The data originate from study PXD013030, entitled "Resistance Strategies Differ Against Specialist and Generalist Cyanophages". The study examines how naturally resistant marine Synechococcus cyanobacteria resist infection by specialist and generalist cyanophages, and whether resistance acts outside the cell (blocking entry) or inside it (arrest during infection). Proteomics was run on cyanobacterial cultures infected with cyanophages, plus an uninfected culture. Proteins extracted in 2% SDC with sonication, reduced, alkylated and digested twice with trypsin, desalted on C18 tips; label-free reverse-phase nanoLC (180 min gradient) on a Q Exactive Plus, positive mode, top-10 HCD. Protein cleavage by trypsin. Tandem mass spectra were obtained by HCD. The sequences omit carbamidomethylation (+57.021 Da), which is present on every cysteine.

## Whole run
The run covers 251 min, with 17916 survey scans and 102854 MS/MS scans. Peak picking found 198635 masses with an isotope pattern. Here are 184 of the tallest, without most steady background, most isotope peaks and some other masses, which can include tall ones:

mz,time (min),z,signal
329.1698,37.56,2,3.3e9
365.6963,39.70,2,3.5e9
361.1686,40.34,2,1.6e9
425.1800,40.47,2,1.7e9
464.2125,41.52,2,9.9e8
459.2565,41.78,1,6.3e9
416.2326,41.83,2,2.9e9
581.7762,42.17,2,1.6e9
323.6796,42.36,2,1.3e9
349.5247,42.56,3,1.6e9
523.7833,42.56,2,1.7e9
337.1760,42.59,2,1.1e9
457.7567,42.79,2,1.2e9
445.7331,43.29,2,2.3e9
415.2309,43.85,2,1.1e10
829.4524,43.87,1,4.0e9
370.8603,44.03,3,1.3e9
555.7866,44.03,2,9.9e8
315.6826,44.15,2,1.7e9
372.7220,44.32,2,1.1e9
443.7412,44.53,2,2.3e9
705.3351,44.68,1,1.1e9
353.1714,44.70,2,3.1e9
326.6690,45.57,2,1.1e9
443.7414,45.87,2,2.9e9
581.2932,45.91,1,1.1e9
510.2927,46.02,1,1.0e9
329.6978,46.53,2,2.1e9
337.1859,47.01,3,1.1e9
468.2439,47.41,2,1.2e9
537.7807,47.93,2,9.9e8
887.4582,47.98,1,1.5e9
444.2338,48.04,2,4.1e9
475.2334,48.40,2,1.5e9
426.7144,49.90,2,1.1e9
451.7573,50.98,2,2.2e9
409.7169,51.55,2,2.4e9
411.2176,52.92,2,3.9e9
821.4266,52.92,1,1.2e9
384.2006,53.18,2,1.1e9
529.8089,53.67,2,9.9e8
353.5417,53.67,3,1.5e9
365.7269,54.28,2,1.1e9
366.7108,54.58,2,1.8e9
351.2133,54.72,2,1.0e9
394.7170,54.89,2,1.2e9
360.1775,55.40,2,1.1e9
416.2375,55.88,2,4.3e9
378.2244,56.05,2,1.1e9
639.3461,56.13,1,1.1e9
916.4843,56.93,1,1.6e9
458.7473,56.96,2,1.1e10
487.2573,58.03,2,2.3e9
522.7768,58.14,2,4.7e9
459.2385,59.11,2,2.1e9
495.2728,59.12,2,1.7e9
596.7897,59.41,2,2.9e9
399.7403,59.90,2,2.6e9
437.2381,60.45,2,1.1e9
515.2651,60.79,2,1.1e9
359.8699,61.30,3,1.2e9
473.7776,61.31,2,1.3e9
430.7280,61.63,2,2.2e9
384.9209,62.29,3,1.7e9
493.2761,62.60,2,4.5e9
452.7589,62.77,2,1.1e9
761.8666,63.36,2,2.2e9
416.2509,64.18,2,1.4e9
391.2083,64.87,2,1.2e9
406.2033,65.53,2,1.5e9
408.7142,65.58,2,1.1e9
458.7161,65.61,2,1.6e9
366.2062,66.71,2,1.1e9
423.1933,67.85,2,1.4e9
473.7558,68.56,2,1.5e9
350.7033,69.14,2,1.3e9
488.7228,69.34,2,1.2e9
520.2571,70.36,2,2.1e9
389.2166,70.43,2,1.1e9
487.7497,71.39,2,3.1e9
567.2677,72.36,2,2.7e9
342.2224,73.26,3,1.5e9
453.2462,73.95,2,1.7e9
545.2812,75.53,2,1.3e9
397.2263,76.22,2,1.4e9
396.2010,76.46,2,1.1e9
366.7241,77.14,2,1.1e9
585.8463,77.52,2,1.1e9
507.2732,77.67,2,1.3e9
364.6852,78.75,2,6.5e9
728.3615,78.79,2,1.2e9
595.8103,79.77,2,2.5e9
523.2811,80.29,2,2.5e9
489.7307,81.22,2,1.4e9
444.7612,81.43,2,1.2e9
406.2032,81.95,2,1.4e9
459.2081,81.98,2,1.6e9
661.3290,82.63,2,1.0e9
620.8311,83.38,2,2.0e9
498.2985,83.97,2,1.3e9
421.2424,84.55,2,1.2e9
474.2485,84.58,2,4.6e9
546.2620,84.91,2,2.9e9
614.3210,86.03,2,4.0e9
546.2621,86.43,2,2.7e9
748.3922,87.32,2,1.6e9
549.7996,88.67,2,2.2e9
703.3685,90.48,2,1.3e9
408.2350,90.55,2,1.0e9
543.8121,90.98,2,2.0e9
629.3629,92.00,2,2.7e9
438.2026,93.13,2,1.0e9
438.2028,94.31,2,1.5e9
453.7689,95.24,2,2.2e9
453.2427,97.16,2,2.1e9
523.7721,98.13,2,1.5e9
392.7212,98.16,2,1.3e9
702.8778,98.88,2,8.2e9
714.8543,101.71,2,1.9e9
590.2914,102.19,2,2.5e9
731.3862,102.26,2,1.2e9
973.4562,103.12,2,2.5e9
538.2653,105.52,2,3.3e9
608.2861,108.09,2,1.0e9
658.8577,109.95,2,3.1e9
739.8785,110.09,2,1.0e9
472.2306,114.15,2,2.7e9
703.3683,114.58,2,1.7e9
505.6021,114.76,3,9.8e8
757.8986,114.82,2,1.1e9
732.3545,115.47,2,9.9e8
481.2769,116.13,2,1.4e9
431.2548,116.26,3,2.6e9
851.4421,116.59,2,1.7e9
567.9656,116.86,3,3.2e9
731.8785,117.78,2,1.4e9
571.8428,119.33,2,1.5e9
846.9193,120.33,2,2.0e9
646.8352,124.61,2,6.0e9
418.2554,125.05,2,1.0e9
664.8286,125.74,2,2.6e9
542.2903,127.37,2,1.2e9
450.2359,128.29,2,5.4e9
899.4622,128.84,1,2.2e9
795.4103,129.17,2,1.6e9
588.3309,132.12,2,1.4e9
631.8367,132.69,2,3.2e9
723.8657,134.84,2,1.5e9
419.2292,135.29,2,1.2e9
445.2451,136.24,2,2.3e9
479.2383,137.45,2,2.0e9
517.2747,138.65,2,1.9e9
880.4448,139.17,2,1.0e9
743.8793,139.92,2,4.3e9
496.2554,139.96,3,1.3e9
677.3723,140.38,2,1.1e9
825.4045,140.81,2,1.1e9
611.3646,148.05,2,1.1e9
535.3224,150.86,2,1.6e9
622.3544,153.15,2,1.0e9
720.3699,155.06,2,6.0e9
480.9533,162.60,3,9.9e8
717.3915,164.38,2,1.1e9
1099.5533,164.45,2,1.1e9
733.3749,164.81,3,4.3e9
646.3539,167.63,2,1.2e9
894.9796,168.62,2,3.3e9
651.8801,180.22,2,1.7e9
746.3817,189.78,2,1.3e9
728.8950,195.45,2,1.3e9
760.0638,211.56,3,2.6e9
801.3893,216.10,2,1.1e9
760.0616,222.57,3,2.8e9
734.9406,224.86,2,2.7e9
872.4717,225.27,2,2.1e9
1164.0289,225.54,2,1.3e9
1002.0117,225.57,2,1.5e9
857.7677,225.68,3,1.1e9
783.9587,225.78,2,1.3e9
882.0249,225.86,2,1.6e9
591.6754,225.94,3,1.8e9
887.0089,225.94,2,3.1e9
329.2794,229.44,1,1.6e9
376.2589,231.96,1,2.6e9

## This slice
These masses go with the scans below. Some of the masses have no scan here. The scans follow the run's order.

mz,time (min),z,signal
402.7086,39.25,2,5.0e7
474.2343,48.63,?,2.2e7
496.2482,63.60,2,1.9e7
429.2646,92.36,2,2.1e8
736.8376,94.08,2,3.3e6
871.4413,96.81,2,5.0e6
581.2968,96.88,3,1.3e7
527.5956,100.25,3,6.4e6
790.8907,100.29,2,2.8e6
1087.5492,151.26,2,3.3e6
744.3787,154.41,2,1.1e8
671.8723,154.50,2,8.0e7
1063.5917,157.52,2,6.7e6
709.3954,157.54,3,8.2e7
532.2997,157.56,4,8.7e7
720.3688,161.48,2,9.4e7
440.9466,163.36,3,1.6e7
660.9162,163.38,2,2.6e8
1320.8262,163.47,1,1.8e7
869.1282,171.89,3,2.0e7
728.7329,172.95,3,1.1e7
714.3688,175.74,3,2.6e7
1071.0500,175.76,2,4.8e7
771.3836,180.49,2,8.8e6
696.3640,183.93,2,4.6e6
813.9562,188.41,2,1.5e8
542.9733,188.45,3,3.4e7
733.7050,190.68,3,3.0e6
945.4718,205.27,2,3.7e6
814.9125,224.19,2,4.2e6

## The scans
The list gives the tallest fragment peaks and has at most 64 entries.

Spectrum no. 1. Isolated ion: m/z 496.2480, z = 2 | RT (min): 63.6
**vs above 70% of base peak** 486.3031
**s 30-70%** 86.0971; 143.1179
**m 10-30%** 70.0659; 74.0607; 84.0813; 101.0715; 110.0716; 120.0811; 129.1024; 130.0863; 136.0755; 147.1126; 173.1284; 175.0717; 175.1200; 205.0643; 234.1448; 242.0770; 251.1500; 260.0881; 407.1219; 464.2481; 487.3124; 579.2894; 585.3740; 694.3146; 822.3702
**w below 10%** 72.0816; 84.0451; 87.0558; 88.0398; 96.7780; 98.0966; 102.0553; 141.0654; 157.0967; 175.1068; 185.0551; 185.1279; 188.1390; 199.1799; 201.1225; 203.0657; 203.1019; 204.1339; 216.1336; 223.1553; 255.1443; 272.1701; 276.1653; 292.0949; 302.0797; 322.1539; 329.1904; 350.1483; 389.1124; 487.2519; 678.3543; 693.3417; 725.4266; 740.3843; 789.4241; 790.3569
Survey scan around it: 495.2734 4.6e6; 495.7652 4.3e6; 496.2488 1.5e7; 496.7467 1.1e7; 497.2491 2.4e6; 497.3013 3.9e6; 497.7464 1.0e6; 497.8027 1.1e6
Matches:
1. DSGM[Oxidation]VPITR - 99%
Fragment annotation: 70.07: immonium P; 72.08: immonium V; 74.06: immonium T; 86.10: immonium L/I; 88.04: a1; 175.07: a2; 175.12: y1; 185.06: b2-H2O; 203.07: b2; 242.08: b3-H2O; 260.09: b3; 276.17: y2; 292.09: internal SGM[Oxidation]; 389.11: b4-H2O; 407.12: b4; 464.25: parent-CH4SO 2+; 486.30: y4; 585.37: y5; 725.43: y7-CH4SO; 789.42: y7

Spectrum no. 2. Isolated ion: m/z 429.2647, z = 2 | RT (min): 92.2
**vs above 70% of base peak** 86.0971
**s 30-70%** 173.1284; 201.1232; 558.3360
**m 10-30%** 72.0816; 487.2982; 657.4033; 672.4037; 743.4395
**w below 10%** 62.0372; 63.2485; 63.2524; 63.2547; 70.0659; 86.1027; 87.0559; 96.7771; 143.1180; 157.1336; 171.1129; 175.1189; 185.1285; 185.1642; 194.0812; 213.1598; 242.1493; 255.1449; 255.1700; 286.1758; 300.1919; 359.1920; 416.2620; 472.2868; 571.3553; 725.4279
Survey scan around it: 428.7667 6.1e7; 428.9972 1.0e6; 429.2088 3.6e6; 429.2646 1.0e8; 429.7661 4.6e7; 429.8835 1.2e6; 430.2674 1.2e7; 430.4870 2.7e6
Matches: not identified

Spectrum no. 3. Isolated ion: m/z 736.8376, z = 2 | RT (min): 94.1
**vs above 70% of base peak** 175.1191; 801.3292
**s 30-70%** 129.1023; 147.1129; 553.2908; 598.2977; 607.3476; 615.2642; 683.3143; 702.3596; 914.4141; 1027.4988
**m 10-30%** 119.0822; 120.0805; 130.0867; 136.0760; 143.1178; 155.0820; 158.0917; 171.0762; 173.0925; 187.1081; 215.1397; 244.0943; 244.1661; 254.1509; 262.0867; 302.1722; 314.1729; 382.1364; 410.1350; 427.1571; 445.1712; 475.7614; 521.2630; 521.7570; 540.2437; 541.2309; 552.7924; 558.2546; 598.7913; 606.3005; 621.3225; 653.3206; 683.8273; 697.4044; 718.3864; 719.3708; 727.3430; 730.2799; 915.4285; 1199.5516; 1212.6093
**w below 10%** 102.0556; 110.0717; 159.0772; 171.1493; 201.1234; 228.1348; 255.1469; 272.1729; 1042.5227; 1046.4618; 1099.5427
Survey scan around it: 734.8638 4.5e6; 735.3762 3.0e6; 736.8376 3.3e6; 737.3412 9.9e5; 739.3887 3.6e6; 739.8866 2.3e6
Matches:
1. TGNGDLIADGMHDR isolated at M+1 - 99%
Fragment annotation: 110.07: immonium H; 158.09: y1-NH3; 159.08: b2; 175.12: y1; 244.09: internal ADG; 427.16: b5-H2O; 445.17: b5; 540.24: b6-H2O; 541.23: b6-NH3; 558.25: b6; 615.26: y5; 653.32: b7-H2O; 730.28: y6; 801.33: y7; 914.41: b10; 1027.50: y9; 1199.55: y11

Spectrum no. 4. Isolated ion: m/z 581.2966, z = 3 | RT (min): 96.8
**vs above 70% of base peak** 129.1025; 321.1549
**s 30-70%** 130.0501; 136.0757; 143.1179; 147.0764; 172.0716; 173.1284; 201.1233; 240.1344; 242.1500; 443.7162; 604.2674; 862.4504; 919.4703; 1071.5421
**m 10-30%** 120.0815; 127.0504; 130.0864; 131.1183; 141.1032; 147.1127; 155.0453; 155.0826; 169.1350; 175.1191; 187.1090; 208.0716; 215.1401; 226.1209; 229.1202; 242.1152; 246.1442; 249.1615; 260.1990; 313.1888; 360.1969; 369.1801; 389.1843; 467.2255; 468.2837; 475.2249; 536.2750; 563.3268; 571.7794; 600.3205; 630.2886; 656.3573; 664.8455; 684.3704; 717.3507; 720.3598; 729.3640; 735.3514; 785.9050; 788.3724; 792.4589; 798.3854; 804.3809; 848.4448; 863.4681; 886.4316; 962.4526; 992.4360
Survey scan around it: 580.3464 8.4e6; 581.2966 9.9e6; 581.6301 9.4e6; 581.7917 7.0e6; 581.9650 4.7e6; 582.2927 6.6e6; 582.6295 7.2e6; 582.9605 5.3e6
Matches:
1. GNLEEKPGLSIEDNAR - 99%
Fragment annotation: 155.05: b2-NH3; 172.07: b2; 175.12: y1; 360.20: y3; 468.28: internal PGLSI; 475.22: y4; 536.28: y10 2+; 600.32: y11 2+; 604.27: y5; 664.85: y12 2+; 717.35: y6; 720.36: y13-H2O 2+; 729.36: y13 2+; 785.91: y14 2+; 804.38: y7; 1071.54: y10

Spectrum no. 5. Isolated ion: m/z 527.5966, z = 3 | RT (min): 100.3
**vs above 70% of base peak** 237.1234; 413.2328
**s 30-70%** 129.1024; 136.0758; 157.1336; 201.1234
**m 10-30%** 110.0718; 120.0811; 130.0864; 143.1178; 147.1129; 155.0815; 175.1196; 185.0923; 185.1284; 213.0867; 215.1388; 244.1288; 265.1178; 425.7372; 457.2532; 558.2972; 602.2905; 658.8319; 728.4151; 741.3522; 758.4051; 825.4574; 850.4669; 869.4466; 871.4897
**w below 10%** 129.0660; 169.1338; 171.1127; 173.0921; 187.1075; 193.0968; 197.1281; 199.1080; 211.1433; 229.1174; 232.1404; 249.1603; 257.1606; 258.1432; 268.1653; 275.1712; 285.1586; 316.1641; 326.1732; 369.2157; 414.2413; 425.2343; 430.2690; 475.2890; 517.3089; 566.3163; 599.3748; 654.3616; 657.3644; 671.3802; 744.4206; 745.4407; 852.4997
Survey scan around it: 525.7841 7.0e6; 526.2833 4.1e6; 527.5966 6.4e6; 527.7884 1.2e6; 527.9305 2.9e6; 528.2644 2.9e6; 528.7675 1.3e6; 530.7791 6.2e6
Matches:
1. TYLGNYSQHLEQK - 99%
Fragment annotation: 110.07: immonium H; 129.10: y1-H2O; 130.09: y1-NH3; 136.08: immonium Y; 147.11: y1; 237.12: a2; 257.16: y2-H2O; 258.14: y2-NH3; 265.12: b2; 275.17: y2; 602.29: y10 2+; 654.36: y5; 658.83: y11 2+; 869.45: y7

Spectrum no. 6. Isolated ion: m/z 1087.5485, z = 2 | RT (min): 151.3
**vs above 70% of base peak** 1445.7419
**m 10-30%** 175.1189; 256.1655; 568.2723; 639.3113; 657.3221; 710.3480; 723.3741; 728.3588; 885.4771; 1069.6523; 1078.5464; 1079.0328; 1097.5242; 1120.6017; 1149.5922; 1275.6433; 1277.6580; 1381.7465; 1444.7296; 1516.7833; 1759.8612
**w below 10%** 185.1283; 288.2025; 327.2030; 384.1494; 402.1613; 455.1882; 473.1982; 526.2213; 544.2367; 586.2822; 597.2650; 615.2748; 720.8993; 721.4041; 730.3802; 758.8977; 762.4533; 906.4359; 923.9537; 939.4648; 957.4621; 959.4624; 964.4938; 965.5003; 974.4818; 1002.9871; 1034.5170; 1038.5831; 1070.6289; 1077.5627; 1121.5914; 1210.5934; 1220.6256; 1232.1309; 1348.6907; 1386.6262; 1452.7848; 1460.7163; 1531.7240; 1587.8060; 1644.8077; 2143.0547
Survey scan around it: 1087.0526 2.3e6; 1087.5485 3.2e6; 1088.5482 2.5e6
Matches:
1. KASLNTDSFISAASFQETTR - 75%
2. something unlisted - 25%
Fragment annotation: 175.12: y1; 730.38: b7; 939.46: y8; 1077.56: b10; 1078.55: parent-H2O 2+; 1079.03: parent-NH3 2+; 1097.52: y10; 1210.59: y11; 1444.73: y13

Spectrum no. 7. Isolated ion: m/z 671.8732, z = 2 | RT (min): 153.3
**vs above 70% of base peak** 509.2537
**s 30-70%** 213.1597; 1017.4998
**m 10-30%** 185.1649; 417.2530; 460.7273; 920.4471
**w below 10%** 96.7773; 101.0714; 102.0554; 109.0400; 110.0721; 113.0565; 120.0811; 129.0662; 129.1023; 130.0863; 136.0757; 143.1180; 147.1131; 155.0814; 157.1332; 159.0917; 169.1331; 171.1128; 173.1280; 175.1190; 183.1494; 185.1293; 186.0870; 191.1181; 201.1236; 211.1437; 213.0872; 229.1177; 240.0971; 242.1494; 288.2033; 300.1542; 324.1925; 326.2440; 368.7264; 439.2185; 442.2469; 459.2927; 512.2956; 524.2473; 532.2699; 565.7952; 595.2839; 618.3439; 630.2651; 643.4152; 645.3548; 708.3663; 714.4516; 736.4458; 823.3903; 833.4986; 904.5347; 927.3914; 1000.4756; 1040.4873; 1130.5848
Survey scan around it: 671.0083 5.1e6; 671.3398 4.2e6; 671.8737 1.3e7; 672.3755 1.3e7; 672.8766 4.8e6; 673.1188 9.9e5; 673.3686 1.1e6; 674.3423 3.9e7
Matches:
1. LVIPPDLAYGER - 99%
Fragment annotation: 102.06: immonium E; 136.08: immonium Y; 157.13: internal LA-CO; 175.12: y1; 183.15: internal IP-CO; 185.13: internal LA; 185.16: a2; 201.12: internal DL-CO; 211.14: internal IP; 213.09: internal PD; 213.16: b2; 229.12: internal DL; 300.15: internal DLA; 326.24: b3; 460.73: y8 2+; 509.25: y9 2+; 524.25: y4; 565.80: y10 2+; 595.28: y5; 708.37: y6; 823.39: y7; 920.45: y8; 1000.48: y9-NH3; 1017.50: y9; 1130.58: y10

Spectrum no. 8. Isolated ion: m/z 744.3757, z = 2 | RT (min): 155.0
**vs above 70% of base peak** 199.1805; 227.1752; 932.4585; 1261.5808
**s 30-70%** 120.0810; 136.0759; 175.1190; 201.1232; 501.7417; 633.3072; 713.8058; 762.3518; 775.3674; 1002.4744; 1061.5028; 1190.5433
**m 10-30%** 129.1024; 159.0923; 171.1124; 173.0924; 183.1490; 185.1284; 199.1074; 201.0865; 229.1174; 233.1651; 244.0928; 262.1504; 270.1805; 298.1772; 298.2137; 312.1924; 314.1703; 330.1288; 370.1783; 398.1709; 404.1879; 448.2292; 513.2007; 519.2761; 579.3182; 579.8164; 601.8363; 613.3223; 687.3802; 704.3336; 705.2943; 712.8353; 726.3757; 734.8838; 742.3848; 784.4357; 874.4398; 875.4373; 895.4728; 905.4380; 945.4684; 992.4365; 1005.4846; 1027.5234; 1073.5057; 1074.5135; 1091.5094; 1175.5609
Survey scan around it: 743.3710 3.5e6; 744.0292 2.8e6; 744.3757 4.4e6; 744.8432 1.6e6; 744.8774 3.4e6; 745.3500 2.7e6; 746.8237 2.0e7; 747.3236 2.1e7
Matches:
1. LLAEEGLDQAW[Oxidation]AR - 60%
2. something unlisted - 40%
Fragment annotation: 159.09: immonium W; 175.12: y1; 199.18: a2; 227.18: b2; 298.21: b3; 314.17: internal LAE; 330.13: internal AEE; 448.23: y3; 613.32: b6; 762.35: y6; 875.44: y7; 932.46: y8; 1061.50: y9; 1190.54: y10; 1261.58: y11

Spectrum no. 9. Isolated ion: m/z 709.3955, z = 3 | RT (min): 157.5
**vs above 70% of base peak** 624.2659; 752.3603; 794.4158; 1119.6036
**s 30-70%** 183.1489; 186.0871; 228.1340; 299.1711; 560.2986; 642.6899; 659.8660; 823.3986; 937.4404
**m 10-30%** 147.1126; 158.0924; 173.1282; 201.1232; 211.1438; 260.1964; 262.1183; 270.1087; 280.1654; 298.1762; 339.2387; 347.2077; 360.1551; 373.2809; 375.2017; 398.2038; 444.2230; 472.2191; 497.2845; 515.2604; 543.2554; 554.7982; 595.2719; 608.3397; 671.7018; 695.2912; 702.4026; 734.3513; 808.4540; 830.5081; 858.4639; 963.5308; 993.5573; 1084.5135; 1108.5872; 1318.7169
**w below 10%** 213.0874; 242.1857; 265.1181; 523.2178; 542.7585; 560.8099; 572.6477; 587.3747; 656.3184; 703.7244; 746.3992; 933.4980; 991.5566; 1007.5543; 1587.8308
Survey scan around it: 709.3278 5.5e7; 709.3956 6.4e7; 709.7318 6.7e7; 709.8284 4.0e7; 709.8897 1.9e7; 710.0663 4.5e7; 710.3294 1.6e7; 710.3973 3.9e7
Matches:
1. LSPIKPGDPIDYKDVDLLK - 99%
Fragment annotation: 147.11: y1; 173.13: a2; 201.12: b2; 242.19: y2-H2O; 260.20: y2; 270.11: internal PGD; 280.17: b3-H2O; 298.18: b3; 339.24: internal PIK; 373.28: y3; 398.20: internal KPGD; 497.28: y8 2+; 554.80: y9 2+; 587.37: y5; 595.27: internal PGDPID; 608.34: internal PIKPGD; 642.69: y17 3+; 659.87: y11 2+; 671.70: y18 3+; 702.40: y6; 703.72: parent-NH3 3+; 794.42: y14 2+; 808.45: b8; 858.46: y15 2+; 963.53: y17 2+; 993.56: y8; 1108.59: y9; 1318.72: y11; 1587.83: y14

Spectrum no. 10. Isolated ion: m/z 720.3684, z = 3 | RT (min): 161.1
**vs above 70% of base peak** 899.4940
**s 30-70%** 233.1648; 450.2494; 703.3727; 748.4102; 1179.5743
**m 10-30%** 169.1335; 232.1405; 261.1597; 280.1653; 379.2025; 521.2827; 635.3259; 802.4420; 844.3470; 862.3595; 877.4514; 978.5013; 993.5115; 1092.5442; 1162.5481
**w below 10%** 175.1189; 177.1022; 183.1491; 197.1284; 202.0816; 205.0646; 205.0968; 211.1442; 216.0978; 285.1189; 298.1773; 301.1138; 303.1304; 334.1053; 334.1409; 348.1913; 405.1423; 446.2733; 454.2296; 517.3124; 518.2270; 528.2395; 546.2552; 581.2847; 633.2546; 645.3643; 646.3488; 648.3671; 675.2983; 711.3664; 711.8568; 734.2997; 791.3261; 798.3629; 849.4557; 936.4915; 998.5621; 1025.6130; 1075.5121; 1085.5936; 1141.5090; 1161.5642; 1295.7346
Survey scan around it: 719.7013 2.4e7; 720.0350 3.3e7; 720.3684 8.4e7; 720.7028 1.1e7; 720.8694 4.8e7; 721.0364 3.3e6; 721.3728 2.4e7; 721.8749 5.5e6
Matches:
1. GM[Oxidation]EALDTGAPISVPVGEATLGR isolated at M+2 - 98%
Fragment annotation: 175.12: y1; 205.06: b2; 232.14: y2; 280.17: internal PIS-H2O; 298.18: internal PIS; 334.11: b3; 405.14: b4; 446.27: y4; 450.25: y9 2+; 454.23: b5-CH4SO; 517.31: y5; 518.23: b5; 633.25: b6; 646.35: y6; 648.37: y13 2+; 703.37: y7; 734.30: b7; 791.33: b8; 798.36: b9-CH4SO; 802.44: y8; 844.35: b9-H2O; 862.36: b9; 899.49: y9; 998.56: y10; 1085.59: y11; 1141.51: b12-H2O; 1295.73: y13

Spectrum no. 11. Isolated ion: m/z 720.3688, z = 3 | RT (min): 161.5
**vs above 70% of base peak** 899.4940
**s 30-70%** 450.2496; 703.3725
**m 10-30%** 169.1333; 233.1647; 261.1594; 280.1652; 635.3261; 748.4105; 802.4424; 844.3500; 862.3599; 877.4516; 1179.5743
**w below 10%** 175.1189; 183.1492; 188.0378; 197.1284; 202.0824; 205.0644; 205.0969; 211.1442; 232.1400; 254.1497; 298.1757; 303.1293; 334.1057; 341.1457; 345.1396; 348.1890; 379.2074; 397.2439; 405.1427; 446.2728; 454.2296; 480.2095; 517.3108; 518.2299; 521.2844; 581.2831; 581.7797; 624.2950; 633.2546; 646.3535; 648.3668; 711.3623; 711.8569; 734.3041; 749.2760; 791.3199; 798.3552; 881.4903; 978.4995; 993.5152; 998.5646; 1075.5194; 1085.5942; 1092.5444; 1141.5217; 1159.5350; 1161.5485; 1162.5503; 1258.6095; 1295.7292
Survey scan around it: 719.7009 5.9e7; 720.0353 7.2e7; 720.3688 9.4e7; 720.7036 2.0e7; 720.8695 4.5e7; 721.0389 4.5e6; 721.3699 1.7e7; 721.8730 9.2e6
Matches:
1. GM[Oxidation]EALDTGAPISVPVGEATLGR isolated at M+2 - 98%
Fragment annotation: 169.13: internal VP-CO; 175.12: y1; 183.15: internal PI-CO; 197.13: internal VP; 205.06: b2; 211.14: internal PI; 232.14: y2; 254.15: internal PVG; 280.17: internal PIS-H2O; 298.18: internal PIS; 334.11: b3; 341.15: b4-CH4SO; 345.14: internal DTGA; 397.24: internal PISV; 405.14: b4; 446.27: y4; 450.25: y9 2+; 454.23: b5-CH4SO; 517.31: y5; 518.23: b5; 633.25: b6; 646.35: y6; 648.37: y13 2+; 703.37: y7; 734.30: b7; 791.32: b8; 802.44: y8; 844.35: b9-H2O; 862.36: b9; 881.49: y9-H2O; 899.49: y9; 998.56: y10; 1085.59: y11; 1141.52: b12-H2O; 1159.54: b12; 1258.61: b13; 1295.73: y13

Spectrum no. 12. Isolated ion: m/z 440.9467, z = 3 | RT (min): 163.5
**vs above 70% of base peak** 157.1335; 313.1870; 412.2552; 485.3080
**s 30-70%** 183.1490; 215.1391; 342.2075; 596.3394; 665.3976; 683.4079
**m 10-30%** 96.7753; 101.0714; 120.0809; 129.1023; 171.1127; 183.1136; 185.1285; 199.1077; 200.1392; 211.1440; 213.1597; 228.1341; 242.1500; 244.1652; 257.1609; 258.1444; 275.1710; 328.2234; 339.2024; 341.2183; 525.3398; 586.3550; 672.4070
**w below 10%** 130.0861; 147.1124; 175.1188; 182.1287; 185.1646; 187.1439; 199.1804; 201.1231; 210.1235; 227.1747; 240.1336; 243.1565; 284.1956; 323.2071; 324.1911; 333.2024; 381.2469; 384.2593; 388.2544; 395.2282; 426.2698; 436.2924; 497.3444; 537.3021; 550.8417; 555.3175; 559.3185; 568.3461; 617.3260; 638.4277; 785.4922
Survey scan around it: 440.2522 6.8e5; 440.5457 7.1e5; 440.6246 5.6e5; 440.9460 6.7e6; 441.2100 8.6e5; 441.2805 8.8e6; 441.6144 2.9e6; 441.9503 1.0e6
Matches:
1. AIQVLIPTPLQK - 99%
Fragment annotation: 101.07: immonium Q; 129.10: y1-H2O; 130.09: y1-NH3; 147.11: y1; 157.13: a2; 171.11: internal PT-CO; 183.15: internal IP-CO; 185.13: b2; 185.16: internal VL-CO; 199.11: internal PT; 199.18: internal LI-CO; 200.14: internal QV-CO; 211.14: internal IP; 213.16: internal VL; 227.17: internal LI; 228.13: internal QV; 242.15: internal IQ; 243.16: y4 2+; 257.16: y2-H2O; 258.14: y2-NH3; 275.17: y2; 313.19: b3; 333.20: y6-H2O 2+; 339.20: internal PLQ; 341.22: internal IQV; 342.21: y6 2+; 384.26: a4; 388.25: y3; 395.23: b4-NH3; 412.26: b4; 485.31: y4; 497.34: a5; 525.34: b5; 537.30: internal PTPLQ; 568.35: y5-H2O; 586.36: y5; 638.43: b6; 665.40: y6-H2O; 683.41: y6

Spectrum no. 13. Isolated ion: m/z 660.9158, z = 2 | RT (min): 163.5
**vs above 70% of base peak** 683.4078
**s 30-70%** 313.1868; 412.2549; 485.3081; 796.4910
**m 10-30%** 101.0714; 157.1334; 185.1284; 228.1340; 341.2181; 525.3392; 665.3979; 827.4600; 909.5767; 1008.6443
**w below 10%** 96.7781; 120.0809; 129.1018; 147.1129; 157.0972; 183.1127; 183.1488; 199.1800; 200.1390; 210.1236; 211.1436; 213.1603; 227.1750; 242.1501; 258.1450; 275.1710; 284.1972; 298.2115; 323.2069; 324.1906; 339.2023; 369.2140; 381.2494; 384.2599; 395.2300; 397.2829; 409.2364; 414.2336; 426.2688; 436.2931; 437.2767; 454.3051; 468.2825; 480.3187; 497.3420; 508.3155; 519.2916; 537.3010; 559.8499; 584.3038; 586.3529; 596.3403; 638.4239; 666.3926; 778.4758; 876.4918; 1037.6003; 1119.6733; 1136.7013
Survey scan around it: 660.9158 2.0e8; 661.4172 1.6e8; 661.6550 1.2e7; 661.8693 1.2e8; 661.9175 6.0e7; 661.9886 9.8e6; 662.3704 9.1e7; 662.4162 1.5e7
Same neutral mass as scan 12, at another charge and at about the same time. The peaks in common include scan 12's b4, b5, b6, y1, y2, y4, y5 and y6.
Matches:
1. AIQVLIPTPLQK - 99%
Fragment annotation: 101.07: immonium Q; 129.10: y1-H2O; 147.11: y1; 157.13: a2; 183.15: internal IP-CO; 185.13: b2; 199.18: internal LI-CO; 200.14: internal QV-CO; 211.14: internal IP; 213.16: internal VL; 227.18: internal LI; 228.13: internal QV; 242.15: internal IQ; 258.15: y2-NH3; 275.17: y2; 313.19: b3; 339.20: internal PLQ; 341.22: internal IQV; 384.26: a4; 395.23: b4-NH3; 412.25: b4; 454.31: internal IQVL; 468.28: y4-NH3; 485.31: y4; 497.34: a5; 508.32: b5-NH3; 525.34: b5; 537.30: internal PTPLQ; 559.85: y10-H2O 2+; 586.35: y5; 638.42: b6; 665.40: y6-H2O; 683.41: y6; 778.48: y7-H2O; 796.49: y7; 909.58: y8; 1008.64: y9; 1119.67: y10-NH3; 1136.70: y10

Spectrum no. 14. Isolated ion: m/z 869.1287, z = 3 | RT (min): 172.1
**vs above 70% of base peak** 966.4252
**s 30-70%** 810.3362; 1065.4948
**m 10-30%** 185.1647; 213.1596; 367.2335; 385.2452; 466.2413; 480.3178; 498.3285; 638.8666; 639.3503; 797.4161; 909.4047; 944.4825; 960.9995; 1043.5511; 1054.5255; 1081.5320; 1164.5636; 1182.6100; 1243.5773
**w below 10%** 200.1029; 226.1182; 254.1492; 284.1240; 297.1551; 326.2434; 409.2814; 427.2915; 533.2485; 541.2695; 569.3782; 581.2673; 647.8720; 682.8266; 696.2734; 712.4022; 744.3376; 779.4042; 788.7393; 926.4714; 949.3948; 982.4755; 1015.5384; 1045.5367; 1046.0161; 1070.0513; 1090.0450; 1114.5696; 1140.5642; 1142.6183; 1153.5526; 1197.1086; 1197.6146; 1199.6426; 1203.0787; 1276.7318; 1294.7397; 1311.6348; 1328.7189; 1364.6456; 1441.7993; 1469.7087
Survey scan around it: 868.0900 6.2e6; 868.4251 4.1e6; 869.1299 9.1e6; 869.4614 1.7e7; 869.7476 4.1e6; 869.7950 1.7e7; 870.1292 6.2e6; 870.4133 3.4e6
Matches: not identified

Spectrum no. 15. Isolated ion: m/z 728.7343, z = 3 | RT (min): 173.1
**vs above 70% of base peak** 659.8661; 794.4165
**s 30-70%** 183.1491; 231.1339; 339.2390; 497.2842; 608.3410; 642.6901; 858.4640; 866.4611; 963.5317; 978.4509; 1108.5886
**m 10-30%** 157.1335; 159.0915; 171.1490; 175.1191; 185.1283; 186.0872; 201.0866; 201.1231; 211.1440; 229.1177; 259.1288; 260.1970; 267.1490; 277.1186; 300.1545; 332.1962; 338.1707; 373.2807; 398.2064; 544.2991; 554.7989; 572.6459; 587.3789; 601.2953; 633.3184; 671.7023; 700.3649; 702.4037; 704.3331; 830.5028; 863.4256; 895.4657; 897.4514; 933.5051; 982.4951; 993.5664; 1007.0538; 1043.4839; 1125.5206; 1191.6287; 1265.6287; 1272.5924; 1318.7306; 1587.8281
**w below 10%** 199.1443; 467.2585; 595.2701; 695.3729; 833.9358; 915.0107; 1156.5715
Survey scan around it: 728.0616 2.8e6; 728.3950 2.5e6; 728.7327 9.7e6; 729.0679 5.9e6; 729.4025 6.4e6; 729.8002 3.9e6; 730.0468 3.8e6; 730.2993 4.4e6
Matches: unassigned

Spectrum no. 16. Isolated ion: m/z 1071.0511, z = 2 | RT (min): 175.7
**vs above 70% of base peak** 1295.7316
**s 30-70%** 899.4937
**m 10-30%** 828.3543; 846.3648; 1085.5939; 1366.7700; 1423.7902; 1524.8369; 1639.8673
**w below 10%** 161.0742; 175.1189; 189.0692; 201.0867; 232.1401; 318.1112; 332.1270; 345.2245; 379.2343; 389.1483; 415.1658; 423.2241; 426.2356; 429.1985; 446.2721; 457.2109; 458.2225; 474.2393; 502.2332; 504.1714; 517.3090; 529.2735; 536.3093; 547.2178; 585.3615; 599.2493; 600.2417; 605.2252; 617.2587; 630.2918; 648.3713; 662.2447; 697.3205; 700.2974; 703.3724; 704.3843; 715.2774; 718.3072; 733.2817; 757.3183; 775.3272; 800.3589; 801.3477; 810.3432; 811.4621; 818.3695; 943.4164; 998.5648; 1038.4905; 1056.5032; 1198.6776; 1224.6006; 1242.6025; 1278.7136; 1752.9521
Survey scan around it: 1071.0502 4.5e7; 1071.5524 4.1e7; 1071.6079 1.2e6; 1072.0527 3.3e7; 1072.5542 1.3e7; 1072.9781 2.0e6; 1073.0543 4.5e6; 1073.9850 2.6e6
Matches:
1. GMEALDTGAPISVPVGEATLGR - 99%
Fragment annotation: 161.07: a2; 175.12: y1; 189.07: b2; 201.09: internal EA; 232.14: y2; 318.11: b3; 332.13: internal MEA; 345.22: y3; 389.15: b4; 429.20: internal EALD; 446.27: y4; 474.24: a5; 502.23: b5; 517.31: y5; 599.25: b6-H2O; 617.26: b6; 648.37: y13 2+; 700.30: b7-H2O; 703.37: y7; 718.31: b7; 757.32: b8-H2O; 775.33: b8; 818.37: a9; 828.35: b9-H2O; 846.36: b9; 899.49: y9; 943.42: b10; 998.56: y10; 1038.49: b11-H2O; 1056.50: b11; 1085.59: y11; 1198.68: y12; 1224.60: b13-H2O; 1242.60: b13; 1278.71: y13-NH3; 1295.73: y13; 1366.77: y14; 1423.79: y15; 1524.84: y16; 1639.87: y17; 1752.95: y18

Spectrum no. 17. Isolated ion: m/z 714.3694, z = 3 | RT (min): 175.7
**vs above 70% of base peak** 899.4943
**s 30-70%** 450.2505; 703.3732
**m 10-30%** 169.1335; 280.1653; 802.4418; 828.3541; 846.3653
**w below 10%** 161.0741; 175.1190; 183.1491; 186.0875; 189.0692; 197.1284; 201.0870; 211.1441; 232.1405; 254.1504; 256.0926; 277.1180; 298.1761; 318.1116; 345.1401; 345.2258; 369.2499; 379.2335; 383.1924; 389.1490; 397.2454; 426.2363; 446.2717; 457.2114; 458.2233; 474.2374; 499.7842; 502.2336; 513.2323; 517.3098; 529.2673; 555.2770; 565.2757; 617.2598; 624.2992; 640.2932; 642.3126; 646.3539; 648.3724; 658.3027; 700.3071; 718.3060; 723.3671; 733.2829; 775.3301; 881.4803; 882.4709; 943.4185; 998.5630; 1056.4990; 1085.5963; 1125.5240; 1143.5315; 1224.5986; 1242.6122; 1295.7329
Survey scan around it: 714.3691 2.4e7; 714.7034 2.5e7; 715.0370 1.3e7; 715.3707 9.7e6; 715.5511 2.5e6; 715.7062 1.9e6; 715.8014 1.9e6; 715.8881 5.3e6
Same neutral mass as scan 16, at another charge and at about the same time. The peaks in common include scan 16's y4, y5, y7, y9, y10, y11, y13 and y13 2+.
Matches:
1. GMEALDTGAPISVPVGEATLGR - 50%
2. GMEIADTGAPISVPVGEATLGR - 45%
Fragment annotation (first sequence): 161.07: a2; 169.13: internal VP-CO; 175.12: y1; 183.15: internal PI-CO; 189.07: b2; 197.13: internal VP; 201.09: internal EA; 211.14: internal PI; 232.14: y2; 254.15: internal PVG; 280.17: internal PIS-H2O; 298.18: internal PIS; 318.11: b3; 345.14: internal DTGA; 345.23: y3; 383.19: internal PVGE; 389.15: b4; 397.25: internal PISV; 446.27: y4; 450.25: y9 2+; 474.24: a5; 499.78: y10 2+; 502.23: b5; 517.31: y5; 555.28: internal PVGEAT; 617.26: b6; 646.35: y6; 648.37: y13 2+; 703.37: y7; 718.31: b7; 775.33: b8; 802.44: y8; 828.35: b9-H2O; 846.37: b9; 881.48: y9-H2O; 882.47: y9-NH3; 899.49: y9; 943.42: b10; 998.56: y10; 1056.50: b11; 1085.60: y11; 1125.52: b12-H2O; 1143.53: b12; 1224.60: b13-H2O; 1242.61: b13; 1295.73: y13

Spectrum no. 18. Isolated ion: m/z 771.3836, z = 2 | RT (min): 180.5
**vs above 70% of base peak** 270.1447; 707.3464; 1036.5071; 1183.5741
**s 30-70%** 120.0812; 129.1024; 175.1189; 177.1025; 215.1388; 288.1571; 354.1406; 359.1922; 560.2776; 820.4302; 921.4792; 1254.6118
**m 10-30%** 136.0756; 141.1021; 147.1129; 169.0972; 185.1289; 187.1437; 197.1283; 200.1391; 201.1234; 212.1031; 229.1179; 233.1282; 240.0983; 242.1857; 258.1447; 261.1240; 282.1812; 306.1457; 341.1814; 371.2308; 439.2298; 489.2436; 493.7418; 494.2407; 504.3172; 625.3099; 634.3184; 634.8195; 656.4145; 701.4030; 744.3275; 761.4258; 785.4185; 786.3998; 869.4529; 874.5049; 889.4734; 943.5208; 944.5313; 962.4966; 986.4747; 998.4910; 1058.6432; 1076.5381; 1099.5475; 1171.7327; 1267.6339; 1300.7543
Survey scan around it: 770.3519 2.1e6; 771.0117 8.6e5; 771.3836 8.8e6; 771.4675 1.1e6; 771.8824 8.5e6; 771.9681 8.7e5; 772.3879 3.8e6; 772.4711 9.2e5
Matches:
1. SSLAFDTIFAEGQR - 99%
Fragment annotation: 120.08: immonium F; 175.12: y1; 185.13: internal LA; 187.14: internal TI-CO; 197.13: internal TI-H2O; 201.12: internal SL; 215.14: internal TI; 270.14: b3-H2O; 288.16: b3; 341.18: b4-H2O; 359.19: b4; 489.24: y4; 560.28: y5; 707.35: y6; 820.43: y7; 921.48: y8; 1036.51: y9; 1183.57: y10; 1254.61: y11
Looks chimeric with: LKELALLEQPFIK/2 at m/z 771.47, with 147.11: y1; 242.19: b2; 371.23: b3; 504.32: y4; 874.50: y7; 1300.75: y11

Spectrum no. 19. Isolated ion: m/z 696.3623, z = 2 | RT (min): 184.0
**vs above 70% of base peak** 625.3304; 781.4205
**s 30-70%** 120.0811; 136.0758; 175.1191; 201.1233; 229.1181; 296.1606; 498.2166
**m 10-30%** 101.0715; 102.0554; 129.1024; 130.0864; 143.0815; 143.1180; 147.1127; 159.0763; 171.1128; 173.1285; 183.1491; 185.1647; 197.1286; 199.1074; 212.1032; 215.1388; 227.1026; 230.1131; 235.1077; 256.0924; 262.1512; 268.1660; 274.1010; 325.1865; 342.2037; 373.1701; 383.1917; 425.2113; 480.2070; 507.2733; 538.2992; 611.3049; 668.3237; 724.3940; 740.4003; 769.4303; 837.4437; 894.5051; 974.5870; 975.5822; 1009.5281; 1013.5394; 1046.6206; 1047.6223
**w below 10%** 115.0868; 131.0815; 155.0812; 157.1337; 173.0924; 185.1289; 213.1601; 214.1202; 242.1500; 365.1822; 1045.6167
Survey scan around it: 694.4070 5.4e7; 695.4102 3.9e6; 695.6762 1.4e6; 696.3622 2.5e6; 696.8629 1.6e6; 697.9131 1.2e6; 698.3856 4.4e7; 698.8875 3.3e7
Matches:
1. [Gln->pyro-Glu]-QIASDLGVSLYSR - 99%
Fragment annotation: 101.07: immonium Q; 131.08: internal AS-CO; 136.08: immonium Y; 143.12: internal LG-CO; 157.13: internal IA-CO; 159.08: internal AS; 171.11: internal LG; 173.13: internal SL-CO; 175.12: y1; 185.13: internal IA; 197.13: a2; 201.12: internal SL; 229.12: internal DL; 256.09: internal ASD-H2O; 262.15: y2; 268.17: a3; 274.10: internal ASD; 296.16: b3; 365.18: b4-H2O; 373.17: internal SDLG; 383.19: b4; 425.21: y3; 480.21: b5-H2O; 498.22: b5; 538.30: y4; 611.30: b6; 625.33: y5; 668.32: b7; 724.39: y6; 781.42: y7; 894.51: y8; 1009.53: y9

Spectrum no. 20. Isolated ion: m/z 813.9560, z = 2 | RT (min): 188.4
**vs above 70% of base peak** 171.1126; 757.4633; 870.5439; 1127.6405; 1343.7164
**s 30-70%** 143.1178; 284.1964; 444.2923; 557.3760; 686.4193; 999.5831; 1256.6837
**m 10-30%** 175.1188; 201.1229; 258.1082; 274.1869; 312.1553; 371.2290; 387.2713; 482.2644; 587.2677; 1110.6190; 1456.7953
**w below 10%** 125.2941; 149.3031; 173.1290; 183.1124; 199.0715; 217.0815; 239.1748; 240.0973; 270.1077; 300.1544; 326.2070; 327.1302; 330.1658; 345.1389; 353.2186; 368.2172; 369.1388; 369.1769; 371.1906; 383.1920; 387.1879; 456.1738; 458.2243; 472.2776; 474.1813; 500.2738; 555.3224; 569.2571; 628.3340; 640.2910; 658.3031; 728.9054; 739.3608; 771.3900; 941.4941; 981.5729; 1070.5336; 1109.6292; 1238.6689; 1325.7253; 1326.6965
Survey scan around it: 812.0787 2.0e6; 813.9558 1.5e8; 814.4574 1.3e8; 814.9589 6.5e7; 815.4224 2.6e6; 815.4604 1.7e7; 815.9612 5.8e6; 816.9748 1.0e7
Matches:
1. AVLSEQELAELGIVR - 99%
Fragment annotation: 143.12: a2; 171.11: b2; 173.13: internal LS-CO; 175.12: y1; 183.11: internal LS-H2O; 199.07: internal SE-H2O; 201.12: internal LS; 217.08: internal SE; 240.10: internal EQ-H2O; 258.11: internal EQ; 274.19: y2; 284.20: b3; 300.15: internal ELG; 312.16: internal LSE-H2O; 327.13: internal SEQ-H2O; 330.17: internal LSE; 345.14: internal SEQ; 353.22: b4-H2O; 371.19: internal QEL; 371.23: b4; 387.27: y3; 444.29: y4; 458.22: internal LSEQ; 472.28: a5; 474.18: internal SEQE; 482.26: b5-H2O; 500.27: b5; 555.32: y10-H2O 2+; 557.38: y5; 628.33: b6; 686.42: y6; 728.91: y13 2+; 739.36: b7-H2O; 757.46: y7; 870.54: y8; 941.49: b9; 981.57: y9-H2O; 999.58: y9; 1070.53: b10; 1109.63: y10-H2O; 1110.62: y10-NH3; 1127.64: y10; 1238.67: y11-H2O; 1256.68: y11; 1326.70: y12-NH3; 1343.72: y12; 1456.80: y13

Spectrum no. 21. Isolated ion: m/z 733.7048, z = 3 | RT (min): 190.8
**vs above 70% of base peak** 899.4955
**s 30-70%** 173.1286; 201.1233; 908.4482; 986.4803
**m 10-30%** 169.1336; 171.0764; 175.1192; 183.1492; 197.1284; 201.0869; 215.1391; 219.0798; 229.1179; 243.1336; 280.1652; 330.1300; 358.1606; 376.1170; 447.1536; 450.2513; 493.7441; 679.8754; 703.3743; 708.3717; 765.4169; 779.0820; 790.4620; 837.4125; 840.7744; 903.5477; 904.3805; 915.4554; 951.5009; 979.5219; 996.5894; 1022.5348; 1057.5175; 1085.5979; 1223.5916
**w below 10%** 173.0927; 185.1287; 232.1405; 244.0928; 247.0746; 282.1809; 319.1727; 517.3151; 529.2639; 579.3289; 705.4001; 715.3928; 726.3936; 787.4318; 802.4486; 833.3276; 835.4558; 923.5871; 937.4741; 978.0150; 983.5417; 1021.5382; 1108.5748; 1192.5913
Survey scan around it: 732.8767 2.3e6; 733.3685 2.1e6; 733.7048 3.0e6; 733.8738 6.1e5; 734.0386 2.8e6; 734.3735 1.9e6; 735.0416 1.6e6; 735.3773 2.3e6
Relative to scan 16, the neutral mass is about 58.00 Da heavier. Shared peaks include scan 16's y1, y2, y5, y7, y9 and y11. Moved by the same mass: that scan's b2 to 247.07, b3 to 376.12, b4 to 447.15, b8 to 833.33, b9 to 904.38.
Matches:
1. [Acetyl]-GM[Oxidation]EALDTGAPISVPVGEATLGR - 90%
Fragment annotation: 175.12: y1; 219.08: a2; 232.14: y2; 247.07: b2; 282.18: internal API; 376.12: b3; 447.15: b4; 450.25: y9 2+; 517.32: y5; 703.37: y7; 802.45: y8; 833.33: b8; 899.50: y9; 904.38: b9; 1085.60: y11

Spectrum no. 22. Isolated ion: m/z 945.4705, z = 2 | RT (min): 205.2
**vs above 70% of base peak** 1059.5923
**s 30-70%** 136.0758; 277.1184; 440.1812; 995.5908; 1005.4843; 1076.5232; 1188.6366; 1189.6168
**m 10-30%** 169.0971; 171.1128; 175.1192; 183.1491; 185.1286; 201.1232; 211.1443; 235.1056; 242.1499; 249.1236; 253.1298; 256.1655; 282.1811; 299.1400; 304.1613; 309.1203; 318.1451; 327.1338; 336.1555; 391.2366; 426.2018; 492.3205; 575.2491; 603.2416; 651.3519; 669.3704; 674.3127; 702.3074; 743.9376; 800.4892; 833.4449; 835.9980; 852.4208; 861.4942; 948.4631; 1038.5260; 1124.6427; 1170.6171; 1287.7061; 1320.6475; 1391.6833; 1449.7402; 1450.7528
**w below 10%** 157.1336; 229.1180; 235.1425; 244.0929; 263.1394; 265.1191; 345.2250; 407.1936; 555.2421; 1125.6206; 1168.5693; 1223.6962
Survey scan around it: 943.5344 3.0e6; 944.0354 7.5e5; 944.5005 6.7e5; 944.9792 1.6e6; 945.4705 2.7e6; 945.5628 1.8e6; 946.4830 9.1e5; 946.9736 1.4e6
Matches:
1. FEYYVEPTPIM[Oxidation]LPFK - 98%
Fragment annotation: 136.08: immonium Y; 249.12: a2; 277.12: b2; 391.24: y3; 426.20: internal YYV; 440.18: b3; 555.24: internal EYYV; 575.25: a4; 603.24: b4; 651.35: y5; 702.31: b5; 861.49: y7; 995.59: y9-CH4SO; 1059.59: y9; 1124.64: y10-CH4SO; 1170.62: y10-H2O; 1188.64: y10; 1223.70: y11-CH4SO; 1287.71: y11; 1450.75: y12

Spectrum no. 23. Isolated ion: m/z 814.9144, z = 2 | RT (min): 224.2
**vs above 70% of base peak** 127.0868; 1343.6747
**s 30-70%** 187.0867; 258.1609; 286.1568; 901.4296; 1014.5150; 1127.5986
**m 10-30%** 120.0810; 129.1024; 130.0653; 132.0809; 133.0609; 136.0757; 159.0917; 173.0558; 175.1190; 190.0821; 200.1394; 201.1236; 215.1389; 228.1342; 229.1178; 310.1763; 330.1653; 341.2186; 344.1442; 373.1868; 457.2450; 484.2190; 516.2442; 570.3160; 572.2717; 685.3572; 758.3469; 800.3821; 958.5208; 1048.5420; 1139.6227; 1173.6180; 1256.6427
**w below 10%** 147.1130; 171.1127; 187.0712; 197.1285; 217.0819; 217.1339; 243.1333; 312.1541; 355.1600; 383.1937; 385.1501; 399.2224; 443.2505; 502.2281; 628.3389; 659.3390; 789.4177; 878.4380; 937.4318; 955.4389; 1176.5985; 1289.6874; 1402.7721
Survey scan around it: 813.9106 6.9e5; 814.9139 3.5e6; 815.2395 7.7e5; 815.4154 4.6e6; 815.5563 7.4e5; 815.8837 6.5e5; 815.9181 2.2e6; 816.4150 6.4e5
Matches:
1. VWSELLTDLDFYK - 99%
Fragment annotation: 120.08: immonium F; 129.10: y1-H2O; 136.08: immonium Y; 147.11: y1; 159.09: immonium W; 197.13: internal LT-H2O; 201.12: internal DL-CO; 215.14: internal LT; 217.08: internal SE; 229.12: internal DL; 243.13: internal EL; 258.16: a2; 286.16: b2; 310.18: y2; 312.15: internal SEL-H2O; 330.17: internal SEL; 344.14: internal DLD; 373.19: b3; 443.25: internal SELL; 457.25: y3; 484.22: b4-H2O; 502.23: b4; 516.24: internal WSEL; 572.27: y4; 685.36: y5; 800.38: y6; 901.43: y7; 1014.52: y8; 1127.60: y9; 1256.64: y10; 1343.67: y11

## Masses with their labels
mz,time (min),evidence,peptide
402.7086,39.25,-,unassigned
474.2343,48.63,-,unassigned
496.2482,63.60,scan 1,DSGM[Oxidation]VPITR
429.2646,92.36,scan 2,unassigned
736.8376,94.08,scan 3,TGNGDLIADGMHDR isolated at M+1
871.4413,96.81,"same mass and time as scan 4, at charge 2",GNLEEKPGLSIEDNAR
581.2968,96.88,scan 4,GNLEEKPGLSIEDNAR
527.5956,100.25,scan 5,TYLGNYSQHLEQK
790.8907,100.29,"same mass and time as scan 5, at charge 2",TYLGNYSQHLEQK
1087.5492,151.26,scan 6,KASLNTDSFISAASFQETTR (uncertain)
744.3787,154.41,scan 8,LLAEEGLDQAW[Oxidation]AR (uncertain)
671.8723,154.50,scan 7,LVIPPDLAYGER
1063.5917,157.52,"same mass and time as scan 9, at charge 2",LSPIKPGDPIDYKDVDLLK
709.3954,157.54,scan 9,LSPIKPGDPIDYKDVDLLK
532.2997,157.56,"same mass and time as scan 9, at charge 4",LSPIKPGDPIDYKDVDLLK
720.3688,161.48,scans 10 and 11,GM[Oxidation]EALDTGAPISVPVGEATLGR isolated at M+2
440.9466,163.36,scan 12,AIQVLIPTPLQK
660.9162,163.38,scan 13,AIQVLIPTPLQK
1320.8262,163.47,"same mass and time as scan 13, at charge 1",AIQVLIPTPLQK
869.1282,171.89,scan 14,unassigned
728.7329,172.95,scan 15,unassigned
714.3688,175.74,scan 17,GMEALDTGAPISVPVGEATLGR (uncertain)
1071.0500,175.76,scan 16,GMEALDTGAPISVPVGEATLGR
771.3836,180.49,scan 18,SSLAFDTIFAEGQR
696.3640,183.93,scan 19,[Gln->pyro-Glu]-QIASDLGVSLYSR
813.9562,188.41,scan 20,AVLSEQELAELGIVR
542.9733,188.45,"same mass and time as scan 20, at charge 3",AVLSEQELAELGIVR
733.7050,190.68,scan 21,[Acetyl]-GM[Oxidation]EALDTGAPISVPVGEATLGR
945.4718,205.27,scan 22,FEYYVEPTPIM[Oxidation]LPFK
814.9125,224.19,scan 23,VWSELLTDLDFYK